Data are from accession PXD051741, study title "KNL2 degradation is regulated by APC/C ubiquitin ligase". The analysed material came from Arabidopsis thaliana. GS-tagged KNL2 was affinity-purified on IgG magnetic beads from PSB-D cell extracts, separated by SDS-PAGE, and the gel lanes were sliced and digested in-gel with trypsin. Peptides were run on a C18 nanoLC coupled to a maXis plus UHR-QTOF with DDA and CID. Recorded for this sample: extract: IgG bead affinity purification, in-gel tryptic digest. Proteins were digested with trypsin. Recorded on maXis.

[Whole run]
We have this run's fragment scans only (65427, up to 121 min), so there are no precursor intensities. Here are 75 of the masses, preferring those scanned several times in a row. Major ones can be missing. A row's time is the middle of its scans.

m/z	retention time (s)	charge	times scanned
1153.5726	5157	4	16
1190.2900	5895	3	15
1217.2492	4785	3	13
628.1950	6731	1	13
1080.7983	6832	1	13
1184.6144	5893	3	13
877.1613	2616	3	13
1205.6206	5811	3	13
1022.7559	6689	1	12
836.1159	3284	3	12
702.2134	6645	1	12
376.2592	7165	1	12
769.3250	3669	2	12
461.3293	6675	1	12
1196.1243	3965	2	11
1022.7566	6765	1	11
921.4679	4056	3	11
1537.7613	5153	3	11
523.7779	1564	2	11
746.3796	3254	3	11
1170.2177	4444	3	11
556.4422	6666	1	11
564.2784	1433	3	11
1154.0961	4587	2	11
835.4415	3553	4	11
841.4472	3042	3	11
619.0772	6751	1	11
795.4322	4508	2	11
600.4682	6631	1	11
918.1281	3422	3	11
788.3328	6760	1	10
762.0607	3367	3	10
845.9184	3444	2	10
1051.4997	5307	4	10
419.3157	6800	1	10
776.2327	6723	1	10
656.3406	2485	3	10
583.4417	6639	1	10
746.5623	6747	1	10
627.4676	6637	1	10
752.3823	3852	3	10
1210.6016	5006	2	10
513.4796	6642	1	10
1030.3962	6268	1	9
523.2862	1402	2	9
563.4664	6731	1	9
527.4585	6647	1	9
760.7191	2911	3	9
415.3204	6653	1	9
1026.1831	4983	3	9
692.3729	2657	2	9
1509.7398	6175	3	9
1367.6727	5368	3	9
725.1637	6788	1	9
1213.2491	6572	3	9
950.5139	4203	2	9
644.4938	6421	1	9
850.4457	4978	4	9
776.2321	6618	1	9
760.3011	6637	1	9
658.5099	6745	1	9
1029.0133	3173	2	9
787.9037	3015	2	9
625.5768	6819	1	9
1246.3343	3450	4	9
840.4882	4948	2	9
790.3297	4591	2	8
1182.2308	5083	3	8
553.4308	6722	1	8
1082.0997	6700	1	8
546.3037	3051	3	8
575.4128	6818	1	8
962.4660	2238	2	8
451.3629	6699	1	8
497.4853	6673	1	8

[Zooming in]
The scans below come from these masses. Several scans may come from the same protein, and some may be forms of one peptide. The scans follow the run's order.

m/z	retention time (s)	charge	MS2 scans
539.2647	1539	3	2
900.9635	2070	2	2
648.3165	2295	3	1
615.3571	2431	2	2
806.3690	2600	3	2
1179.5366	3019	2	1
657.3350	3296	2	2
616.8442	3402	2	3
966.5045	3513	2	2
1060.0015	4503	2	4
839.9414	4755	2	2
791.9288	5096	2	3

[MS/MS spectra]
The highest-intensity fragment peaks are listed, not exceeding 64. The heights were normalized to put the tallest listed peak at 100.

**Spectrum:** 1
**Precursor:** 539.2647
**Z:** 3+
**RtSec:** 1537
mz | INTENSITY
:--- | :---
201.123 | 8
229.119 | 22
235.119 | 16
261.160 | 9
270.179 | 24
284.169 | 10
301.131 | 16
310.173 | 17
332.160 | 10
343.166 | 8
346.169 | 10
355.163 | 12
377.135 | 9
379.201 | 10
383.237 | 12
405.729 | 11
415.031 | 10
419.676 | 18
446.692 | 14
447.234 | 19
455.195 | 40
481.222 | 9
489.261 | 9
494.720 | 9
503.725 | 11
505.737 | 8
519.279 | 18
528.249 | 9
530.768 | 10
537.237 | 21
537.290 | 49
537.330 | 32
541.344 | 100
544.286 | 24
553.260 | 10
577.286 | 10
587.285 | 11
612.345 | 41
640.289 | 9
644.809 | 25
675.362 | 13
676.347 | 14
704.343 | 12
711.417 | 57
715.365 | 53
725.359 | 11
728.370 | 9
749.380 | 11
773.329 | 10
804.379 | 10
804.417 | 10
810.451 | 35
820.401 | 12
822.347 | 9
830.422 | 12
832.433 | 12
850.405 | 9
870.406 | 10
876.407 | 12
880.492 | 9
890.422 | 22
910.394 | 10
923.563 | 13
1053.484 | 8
Top candidate: DLVDSENKPEVENK (90%)
Marked peaks:
* 261.16 = y2 +NK
* 489.26 = y4 +VE
* 715.37 = y6 +PE
* 587.29 = y10²⁺
* 644.81 = y11²⁺ +D
* 229.12 = b2 +DL
* 773.33 = b7
* 310.17 = b3-H2O
* 201.12 = a2

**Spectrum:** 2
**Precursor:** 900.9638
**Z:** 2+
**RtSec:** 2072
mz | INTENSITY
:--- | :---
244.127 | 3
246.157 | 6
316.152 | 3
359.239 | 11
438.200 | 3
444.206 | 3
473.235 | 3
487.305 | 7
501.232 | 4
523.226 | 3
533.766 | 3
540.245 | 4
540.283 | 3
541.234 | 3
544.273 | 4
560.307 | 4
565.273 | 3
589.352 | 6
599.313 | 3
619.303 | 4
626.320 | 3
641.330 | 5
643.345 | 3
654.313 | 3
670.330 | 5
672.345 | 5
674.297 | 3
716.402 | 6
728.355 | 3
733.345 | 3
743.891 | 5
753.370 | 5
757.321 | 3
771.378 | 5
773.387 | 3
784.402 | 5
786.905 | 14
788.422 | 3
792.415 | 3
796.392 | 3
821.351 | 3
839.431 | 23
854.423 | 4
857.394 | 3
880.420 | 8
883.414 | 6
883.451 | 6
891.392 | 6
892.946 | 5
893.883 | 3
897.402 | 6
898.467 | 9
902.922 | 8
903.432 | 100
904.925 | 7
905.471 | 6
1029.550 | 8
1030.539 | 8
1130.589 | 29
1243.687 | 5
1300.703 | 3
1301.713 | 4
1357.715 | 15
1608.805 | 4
Top candidate: DISQGGLTQGQQTQIAR (99%)
Marked peaks:
* 246.16 = y2 +AR
* 359.24 = y3 +I
* 487.31 = y4 +Q
* 716.40 = y6 +QT
* 1029.55 = y9 +QGQ
* 1130.59 = y10 +T
* 1243.69 = y11 +L
* 1300.70 = y12 +G
* 1357.72 = y13 +G
* 786.91 = y15²⁺ +SQ
* 316.15 = b3 +DIS
* 444.21 = b4 +Q
* 501.23 = b5 +G
* 540.25 = b6-H2O
* 541.23 = b6-NH3
* 654.31 = b7-NH3
* 883.41 = b9-NH3
* 1608.81 = b16-H2O
* 473.24 = a5
* 1301.71 = y12 iso1

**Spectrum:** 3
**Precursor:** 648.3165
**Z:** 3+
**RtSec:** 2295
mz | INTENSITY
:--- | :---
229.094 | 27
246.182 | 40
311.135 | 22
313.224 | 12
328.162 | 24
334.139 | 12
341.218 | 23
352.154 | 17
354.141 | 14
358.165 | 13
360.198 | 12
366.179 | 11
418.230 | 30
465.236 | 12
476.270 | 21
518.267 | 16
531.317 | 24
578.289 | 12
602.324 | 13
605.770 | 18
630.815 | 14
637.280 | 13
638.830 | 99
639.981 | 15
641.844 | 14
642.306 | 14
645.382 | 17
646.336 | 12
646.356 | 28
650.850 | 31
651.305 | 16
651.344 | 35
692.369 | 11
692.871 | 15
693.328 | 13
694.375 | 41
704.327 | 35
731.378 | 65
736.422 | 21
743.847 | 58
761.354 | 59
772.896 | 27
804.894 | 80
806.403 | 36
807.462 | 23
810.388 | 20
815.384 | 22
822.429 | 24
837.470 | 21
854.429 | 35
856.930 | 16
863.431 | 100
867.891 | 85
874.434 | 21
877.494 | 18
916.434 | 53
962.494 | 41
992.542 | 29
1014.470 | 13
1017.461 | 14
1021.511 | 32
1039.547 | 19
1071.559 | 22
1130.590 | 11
Top candidate: ETLIYLSHLDHEDTEK (90%)
Marked peaks:
* 311.14 = y5²⁺
* 605.77 = y10²⁺
* 743.85 = y12²⁺ +YL
* 856.93 = y14²⁺ +LI
* 602.32 = b5-H2O
* 642.31 = precursor-H2O³⁺

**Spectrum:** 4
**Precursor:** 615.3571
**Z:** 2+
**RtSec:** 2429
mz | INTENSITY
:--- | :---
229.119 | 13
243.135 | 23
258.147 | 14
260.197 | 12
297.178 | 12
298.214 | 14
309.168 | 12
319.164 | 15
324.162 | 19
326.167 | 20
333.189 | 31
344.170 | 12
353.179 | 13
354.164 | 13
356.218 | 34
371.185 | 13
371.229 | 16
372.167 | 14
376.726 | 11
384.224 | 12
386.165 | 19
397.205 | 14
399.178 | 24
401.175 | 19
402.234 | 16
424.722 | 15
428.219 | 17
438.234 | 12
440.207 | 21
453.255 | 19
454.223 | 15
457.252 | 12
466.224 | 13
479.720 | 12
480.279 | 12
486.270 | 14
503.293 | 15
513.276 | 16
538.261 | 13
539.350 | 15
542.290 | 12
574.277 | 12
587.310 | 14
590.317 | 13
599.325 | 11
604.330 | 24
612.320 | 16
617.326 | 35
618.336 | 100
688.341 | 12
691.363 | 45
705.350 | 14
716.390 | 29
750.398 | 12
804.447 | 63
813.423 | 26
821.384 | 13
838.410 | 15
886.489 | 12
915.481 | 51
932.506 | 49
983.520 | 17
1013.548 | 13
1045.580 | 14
Top candidate: ALIQLSSEQLK (99%)
Marked peaks:
* 260.20 = y2 +LK
* 604.33 = y5 +SEQ
* 691.36 = y6 +S
* 804.45 = y7 +L
* 932.51 = y8 +Q
* 1045.58 = y9 +I
* 298.21 = b3 +ALI
* 539.35 = b5 +QL
* 371.23 = y3-NH3
* 915.48 = y8-NH3

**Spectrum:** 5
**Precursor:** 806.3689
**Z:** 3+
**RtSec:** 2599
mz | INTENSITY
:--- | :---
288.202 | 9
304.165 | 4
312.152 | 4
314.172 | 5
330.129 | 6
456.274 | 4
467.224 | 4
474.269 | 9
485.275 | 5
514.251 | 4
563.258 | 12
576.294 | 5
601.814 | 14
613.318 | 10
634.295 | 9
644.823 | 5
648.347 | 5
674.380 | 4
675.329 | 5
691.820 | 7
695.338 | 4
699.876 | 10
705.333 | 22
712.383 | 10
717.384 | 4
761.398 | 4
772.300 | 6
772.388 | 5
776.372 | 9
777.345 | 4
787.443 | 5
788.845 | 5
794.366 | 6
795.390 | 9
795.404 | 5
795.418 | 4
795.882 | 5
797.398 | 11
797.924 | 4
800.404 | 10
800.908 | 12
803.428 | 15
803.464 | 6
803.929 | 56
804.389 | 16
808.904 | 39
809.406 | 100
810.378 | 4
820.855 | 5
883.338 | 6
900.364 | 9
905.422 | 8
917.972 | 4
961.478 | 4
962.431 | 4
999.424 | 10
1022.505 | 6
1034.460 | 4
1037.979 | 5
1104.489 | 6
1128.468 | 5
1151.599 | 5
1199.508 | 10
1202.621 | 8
Top candidate: EFSAQDNKDLYAEEAAAQMER picked at isotope +1 (70%)
Marked peaks:
* 304.17 = y2 +ER
* 563.26 = y4 +QM
* 634.30 = y5 +A
* 705.33 = y6 +A
* 776.37 = y7 +A
* 905.42 = y8 +E
* 1034.46 = y9 +E
* 691.82 = b12²⁺
* 820.86 = b14²⁺ +EE

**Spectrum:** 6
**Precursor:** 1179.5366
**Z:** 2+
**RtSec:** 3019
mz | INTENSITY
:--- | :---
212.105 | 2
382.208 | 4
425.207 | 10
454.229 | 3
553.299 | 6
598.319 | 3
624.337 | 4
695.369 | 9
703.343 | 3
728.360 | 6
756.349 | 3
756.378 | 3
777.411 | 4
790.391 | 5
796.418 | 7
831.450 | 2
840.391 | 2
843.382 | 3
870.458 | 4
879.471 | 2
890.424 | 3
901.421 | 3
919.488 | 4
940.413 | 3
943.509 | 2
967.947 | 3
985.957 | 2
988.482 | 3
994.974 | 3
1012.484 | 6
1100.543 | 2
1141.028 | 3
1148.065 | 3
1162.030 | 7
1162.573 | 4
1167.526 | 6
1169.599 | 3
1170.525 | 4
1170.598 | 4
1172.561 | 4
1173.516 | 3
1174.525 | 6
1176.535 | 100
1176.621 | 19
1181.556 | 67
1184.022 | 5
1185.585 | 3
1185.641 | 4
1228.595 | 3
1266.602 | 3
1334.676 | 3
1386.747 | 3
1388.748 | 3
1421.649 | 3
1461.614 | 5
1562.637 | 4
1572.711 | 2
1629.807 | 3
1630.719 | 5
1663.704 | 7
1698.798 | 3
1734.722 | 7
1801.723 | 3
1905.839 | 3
Top candidate: NPEIVAATTDSTEDADGFVDYK (98%)
Marked peaks:
* 425.21 = y3 +DYK
* 728.36 = y6 +GFV
* 843.38 = y7 +D
* 1461.61 = y13
* 1562.64 = y14 +T
* 1663.70 = y15 +T
* 1734.72 = y16 +A
* 212.11 = b2 +NP
* 454.23 = b4 +EI
* 553.30 = b5 +V
* 624.34 = b6 +A
* 695.37 = b7 +A
* 796.42 = b8 +T
* 1012.48 = b10 +TD
* 1630.72 = b16
* 879.47 = b9-H2O
* 1170.53 = precursor-H2O²⁺

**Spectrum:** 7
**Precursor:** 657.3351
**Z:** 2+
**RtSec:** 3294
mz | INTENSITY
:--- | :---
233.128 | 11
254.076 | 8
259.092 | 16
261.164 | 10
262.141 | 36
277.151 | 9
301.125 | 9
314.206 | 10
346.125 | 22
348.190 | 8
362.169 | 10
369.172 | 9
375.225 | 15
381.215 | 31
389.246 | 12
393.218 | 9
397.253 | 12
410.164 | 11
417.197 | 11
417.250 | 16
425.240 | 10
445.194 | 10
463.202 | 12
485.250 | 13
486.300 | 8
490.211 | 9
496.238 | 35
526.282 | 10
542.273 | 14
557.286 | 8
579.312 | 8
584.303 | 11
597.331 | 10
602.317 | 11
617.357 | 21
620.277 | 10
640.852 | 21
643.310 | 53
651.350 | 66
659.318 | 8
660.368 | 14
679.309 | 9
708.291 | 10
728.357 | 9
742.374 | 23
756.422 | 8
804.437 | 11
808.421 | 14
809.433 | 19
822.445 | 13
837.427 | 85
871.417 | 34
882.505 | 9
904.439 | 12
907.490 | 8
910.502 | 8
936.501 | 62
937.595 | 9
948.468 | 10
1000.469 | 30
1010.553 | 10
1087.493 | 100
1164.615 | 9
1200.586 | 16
Top candidate: LLSEEVFDFSK (99%)
Marked peaks:
* 381.22 = y3 +FSK
* 496.24 = y4 +D
* 643.31 = y5 +F
* 742.37 = y6 +V
* 871.42 = y7 +E
* 1000.47 = y8 +E
* 1087.49 = y9 +S
* 1200.59 = y10 +L
* 314.21 = b3 +LLS
* 425.24 = b4-H2O
* 346.13 = internal SEE
* 362.17 = internal VFD
* 445.19 = internal SEEV

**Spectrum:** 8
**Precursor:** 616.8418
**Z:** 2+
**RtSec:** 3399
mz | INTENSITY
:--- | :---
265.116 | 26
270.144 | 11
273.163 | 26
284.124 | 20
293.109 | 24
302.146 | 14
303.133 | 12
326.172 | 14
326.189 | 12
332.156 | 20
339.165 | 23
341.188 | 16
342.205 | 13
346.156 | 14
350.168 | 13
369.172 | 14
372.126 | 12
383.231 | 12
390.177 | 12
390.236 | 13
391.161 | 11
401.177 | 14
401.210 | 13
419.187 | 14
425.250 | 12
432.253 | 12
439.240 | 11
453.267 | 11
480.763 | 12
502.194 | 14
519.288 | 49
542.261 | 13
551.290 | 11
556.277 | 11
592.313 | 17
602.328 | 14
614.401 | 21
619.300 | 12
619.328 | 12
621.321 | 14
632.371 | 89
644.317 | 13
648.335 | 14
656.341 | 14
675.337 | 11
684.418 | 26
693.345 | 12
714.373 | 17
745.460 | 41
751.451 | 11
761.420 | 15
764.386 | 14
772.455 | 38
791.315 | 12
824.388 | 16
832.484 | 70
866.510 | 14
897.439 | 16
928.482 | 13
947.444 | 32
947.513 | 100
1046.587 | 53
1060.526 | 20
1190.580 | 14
Top candidate: SVVDSILSGVTR (90%)
Marked peaks:
* 432.25 = y4
* 519.29 = y5 +S
* 632.37 = y6 +L
* 745.46 = y7 +I
* 832.48 = y8 +S
* 947.51 = y9 +D
* 1046.59 = y10 +V
* 401.21 = b4

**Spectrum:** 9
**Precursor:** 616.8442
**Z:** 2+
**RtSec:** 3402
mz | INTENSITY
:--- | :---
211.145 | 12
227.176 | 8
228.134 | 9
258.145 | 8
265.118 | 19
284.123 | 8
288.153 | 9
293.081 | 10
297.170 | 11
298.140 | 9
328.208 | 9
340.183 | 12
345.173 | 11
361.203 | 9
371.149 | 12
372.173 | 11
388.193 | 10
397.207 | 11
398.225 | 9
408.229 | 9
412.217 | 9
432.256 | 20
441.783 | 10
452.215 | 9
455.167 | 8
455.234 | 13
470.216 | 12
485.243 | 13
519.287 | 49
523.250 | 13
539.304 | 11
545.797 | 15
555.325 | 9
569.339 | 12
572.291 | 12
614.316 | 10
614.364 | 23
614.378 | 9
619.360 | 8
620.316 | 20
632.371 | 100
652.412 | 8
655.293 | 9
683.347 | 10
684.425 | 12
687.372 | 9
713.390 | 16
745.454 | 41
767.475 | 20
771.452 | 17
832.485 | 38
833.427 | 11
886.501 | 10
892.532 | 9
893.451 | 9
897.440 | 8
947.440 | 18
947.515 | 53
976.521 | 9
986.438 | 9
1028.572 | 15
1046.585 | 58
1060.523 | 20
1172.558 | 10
Same precursor as scan 8 and at about the same time. Recurring here: that scan's y4, y5, y6, y7, y8, y9 and y10.
Top candidate: SVVDSILSGVTR (99%)
Marked peaks:
* 432.26 = y4
* 519.29 = y5 +S
* 632.37 = y6 +L
* 745.45 = y7 +I
* 832.49 = y8 +S
* 947.52 = y9 +D
* 1046.59 = y10 +V
* 614.36 = y6-H2O
* 408.23 = y8-NH3²⁺
* 1028.57 = y10-H2O
* 227.18 = internal IL
* 258.15 = internal LSG

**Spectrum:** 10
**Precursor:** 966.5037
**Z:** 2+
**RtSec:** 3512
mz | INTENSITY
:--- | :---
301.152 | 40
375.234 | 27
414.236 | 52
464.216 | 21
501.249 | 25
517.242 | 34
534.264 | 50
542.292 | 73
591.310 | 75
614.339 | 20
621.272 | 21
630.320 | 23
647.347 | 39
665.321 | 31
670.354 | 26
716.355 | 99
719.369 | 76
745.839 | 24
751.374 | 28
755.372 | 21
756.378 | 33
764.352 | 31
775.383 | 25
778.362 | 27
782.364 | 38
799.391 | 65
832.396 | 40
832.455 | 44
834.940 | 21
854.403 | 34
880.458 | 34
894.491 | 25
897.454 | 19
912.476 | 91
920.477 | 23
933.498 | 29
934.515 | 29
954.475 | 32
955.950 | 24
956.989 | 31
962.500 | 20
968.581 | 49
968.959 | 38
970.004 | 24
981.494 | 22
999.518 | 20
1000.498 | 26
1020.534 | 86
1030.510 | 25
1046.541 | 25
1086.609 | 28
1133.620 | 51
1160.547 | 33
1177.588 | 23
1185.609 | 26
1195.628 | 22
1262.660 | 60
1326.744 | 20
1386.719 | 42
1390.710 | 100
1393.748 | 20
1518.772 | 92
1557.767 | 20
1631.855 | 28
Top candidate: TAQIQQELSTLQSELSR (99%)
Marked peaks:
* 375.23 = y3 +LSR
* 591.31 = y5 +SE
* 719.37 = y6 +Q
* 832.46 = y7 +L
* 933.50 = y8 +T
* 1020.53 = y9 +S
* 1133.62 = y10 +L
* 1262.66 = y11 +E
* 1390.71 = y12 +Q
* 1518.77 = y13 +Q
* 1631.86 = y14 +I
* 880.46 = y15²⁺ +Q
* 301.15 = b3 +TAQ
* 414.24 = b4 +I
* 542.29 = b5 +Q
* 670.35 = b6 +Q
* 799.39 = b7 +E
* 912.48 = b8 +L
* 999.52 = b9 +S
* 1557.77 = b14
* 751.37 = y13-NH3²⁺
* 782.36 = b7-NH3
* 981.49 = b9-H2O
* 1195.63 = b11-H2O

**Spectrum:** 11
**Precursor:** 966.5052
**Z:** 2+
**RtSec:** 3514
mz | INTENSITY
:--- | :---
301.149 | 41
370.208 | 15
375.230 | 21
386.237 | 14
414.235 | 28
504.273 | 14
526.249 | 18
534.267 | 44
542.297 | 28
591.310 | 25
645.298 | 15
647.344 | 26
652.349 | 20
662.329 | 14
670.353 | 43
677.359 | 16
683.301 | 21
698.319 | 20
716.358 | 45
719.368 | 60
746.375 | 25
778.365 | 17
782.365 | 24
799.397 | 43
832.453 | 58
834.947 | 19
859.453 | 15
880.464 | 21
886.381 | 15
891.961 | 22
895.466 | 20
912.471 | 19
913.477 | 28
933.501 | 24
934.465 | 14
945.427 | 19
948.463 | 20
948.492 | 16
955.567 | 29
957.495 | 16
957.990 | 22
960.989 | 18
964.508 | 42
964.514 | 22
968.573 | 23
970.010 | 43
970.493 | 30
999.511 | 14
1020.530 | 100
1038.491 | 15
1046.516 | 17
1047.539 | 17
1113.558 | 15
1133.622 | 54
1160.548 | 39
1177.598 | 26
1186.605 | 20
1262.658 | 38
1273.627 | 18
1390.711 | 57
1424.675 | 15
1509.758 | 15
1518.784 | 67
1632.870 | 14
Same precursor as scan 10 and at about the same time. Recurring here: that scan's y7, y8, y9, y10, y11, y12, y13 and y15²⁺.
Top candidate: TAQIQQELSTLQSELSR (99%)
Marked peaks:
* 375.23 = y3 +LSR
* 504.27 = y4 +E
* 591.31 = y5 +S
* 719.37 = y6 +Q
* 832.45 = y7 +L
* 933.50 = y8 +T
* 1020.53 = y9 +S
* 1133.62 = y10 +L
* 1262.66 = y11 +E
* 1390.71 = y12 +Q
* 1518.78 = y13 +Q
* 880.46 = y15²⁺ +QI
* 301.15 = b3 +TAQ
* 414.24 = b4 +I
* 542.30 = b5 +Q
* 670.35 = b6 +Q
* 799.40 = b7 +E
* 912.47 = b8 +L
* 999.51 = b9 +S
* 652.35 = b6-H2O
* 782.37 = b7-NH3
* 895.47 = b8-NH3
* 386.24 = a4
* 957.50 = precursor-H2O²⁺
* 957.99 = precursor-NH3²⁺
* 370.21 = internal QIQ

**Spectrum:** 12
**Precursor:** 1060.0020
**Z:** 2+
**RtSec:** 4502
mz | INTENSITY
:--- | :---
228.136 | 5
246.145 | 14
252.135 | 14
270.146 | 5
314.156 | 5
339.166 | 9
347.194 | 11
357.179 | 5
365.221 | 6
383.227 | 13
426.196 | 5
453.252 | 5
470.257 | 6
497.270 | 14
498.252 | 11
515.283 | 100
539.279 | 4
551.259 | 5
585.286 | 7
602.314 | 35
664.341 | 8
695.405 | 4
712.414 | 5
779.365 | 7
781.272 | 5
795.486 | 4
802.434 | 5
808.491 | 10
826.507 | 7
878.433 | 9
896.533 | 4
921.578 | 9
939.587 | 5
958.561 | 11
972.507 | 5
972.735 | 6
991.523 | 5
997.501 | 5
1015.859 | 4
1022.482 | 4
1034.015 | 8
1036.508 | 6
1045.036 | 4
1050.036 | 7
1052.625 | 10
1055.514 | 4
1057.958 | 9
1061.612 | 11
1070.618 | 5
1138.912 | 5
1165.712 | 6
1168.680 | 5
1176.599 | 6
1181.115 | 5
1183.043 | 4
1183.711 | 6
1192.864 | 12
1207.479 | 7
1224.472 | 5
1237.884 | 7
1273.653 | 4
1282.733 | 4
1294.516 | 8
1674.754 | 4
Top candidate: MLSIPGLIAPSEIQDDM(ox)ADS (60%)
Marked peaks:
* 1294.52 = y12
* 1674.75 = y16
* 712.41 = b7
* 896.53 = b9 +IA
* 314.16 = b3-H2O

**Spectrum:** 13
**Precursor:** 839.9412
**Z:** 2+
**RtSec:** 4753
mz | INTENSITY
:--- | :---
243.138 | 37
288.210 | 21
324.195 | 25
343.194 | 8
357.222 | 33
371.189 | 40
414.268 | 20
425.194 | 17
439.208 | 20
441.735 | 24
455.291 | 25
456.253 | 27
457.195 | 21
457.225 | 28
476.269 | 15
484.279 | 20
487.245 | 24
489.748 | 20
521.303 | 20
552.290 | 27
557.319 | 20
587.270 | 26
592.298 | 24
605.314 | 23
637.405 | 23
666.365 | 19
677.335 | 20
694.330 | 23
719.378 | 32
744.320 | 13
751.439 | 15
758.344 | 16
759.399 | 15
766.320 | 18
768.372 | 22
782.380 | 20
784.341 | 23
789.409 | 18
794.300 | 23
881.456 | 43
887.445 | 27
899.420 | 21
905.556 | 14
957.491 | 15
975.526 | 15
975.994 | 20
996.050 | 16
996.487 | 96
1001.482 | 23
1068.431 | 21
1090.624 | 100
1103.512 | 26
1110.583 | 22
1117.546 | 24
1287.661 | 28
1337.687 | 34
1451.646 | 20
Top candidate: EIVDLIDLYESLEK (99%)
Marked peaks:
* 476.27 = y4
* 605.31 = y5 +E
* 768.37 = y6 +Y
* 881.46 = y7 +L
* 996.49 = y8 +D
* 1337.69 = y11 +DLI
* 243.14 = b2 +EI
* 457.23 = b4 +VD
* 489.75 = y8-H2O²⁺
* 324.20 = b3-H2O

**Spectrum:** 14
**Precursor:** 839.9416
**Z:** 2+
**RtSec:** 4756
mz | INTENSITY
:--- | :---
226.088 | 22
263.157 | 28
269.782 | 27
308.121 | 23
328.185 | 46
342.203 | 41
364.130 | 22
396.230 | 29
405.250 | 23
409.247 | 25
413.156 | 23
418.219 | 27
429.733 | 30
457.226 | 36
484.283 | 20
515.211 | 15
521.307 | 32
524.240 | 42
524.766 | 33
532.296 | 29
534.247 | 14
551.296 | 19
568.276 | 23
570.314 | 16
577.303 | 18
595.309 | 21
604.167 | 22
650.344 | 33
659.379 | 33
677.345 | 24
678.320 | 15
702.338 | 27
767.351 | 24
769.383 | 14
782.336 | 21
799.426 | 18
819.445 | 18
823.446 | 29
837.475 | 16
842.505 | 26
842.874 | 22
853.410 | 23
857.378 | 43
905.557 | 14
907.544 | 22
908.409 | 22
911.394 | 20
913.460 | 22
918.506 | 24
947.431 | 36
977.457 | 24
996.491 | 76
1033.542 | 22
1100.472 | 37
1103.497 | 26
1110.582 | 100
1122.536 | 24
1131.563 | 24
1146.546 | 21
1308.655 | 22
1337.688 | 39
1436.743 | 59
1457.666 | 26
The same precursor as scan 13 and at about the same time. The peaks in common include that scan's b4, y8 and y11.
Top candidate: EIVDLIDLYESLEK (90%)
Marked peaks:
* 996.49 = y8
* 1337.69 = y11 +DLI
* 1436.74 = y12 +V
* 342.20 = b3 +EIV
* 457.23 = b4 +D
* 570.31 = b5 +L

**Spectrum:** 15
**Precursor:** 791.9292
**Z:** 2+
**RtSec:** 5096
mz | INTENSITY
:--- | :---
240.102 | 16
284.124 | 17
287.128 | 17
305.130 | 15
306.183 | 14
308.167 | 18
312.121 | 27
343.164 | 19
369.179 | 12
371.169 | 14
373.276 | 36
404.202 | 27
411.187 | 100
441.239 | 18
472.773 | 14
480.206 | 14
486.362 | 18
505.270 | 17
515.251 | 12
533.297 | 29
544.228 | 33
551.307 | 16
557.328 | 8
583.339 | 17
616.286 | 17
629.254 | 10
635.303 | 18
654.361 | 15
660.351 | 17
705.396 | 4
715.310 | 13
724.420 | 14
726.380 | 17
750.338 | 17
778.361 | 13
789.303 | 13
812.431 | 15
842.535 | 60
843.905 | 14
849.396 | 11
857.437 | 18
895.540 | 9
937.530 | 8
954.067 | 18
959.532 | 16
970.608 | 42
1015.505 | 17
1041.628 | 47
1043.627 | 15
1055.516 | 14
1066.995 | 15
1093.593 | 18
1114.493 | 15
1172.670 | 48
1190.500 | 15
Top candidate: (pyro)-QAEVMAQDAVALLLK (99%)
Marked peaks:
* 373.28 = y3 +LLK
* 486.36 = y4 +L
* 842.54 = y8
* 970.61 = y9 +Q
* 1041.63 = y10 +A
* 1172.67 = y11 +M
* 312.12 = b3 +(pyro)-QAE
* 411.19 = b4 +V
* 284.12 = a3

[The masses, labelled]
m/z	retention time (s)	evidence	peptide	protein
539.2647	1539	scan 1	DLVDSENKPEVENK	hypothetical protein (A0A7G2FCA0)
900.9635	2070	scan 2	DISQGGLTQGQQTQIAR	hypothetical protein (A0A7G2FCA0)
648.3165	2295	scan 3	ETLIYLSHLDHEDTEK	XPO1B
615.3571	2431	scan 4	ALIQLSSEQLK	XPO1B
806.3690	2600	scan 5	EFSAQDNKDLYAEEAAAQMER picked at isotope +1 (uncertain)	XPO1B, if the peptide is right
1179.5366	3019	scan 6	NPEIVAATTDSTEDADGFVDYK	hypothetical protein (A0A7G2FCA0)
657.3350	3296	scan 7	LLSEEVFDFSK	XPO1B
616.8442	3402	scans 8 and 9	SVVDSILSGVTR	Fanconi anemia group I-like protein (Q9FH23)
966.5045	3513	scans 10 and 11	TAQIQQELSTLQSELSR	hypothetical protein (A0A7G2FCA0)
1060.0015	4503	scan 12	MLSIPGLIAPSEIQDDM(ox)ADS (uncertain)	XPO1B, if the peptide is right
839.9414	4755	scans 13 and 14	EIVDLIDLYESLEK	Fanconi anemia group I-like protein (Q9FH23)
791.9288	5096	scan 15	(pyro)-QAEVMAQDAVALLLK	hypothetical protein (A0A7G2FCA0)

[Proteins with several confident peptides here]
- Scans 1, 2, 6, 10, 11 and 15: 5 peptides of hypothetical protein (AT9943_LOCUS20782, A0A7G2FCA0). These scans cover residues 312-328, 468-484, 543-556, 590-611 and 651-665 of its 742 residues.
- Scans 3, 4 and 7: 3 peptides of Protein EXPORTIN 1B (XPO1B, F4IZR5). These scans cover residues 164-174, 463-478 and 866-876 of its 1076 residues. Scans 5 and 12 may belong here too.
- Scans 8, 9, 13 and 14: 2 peptides of Fanconi anemia group I-like protein (Q9FH23). These scans cover residues 132-143 and 797-810 of its 1487 residues.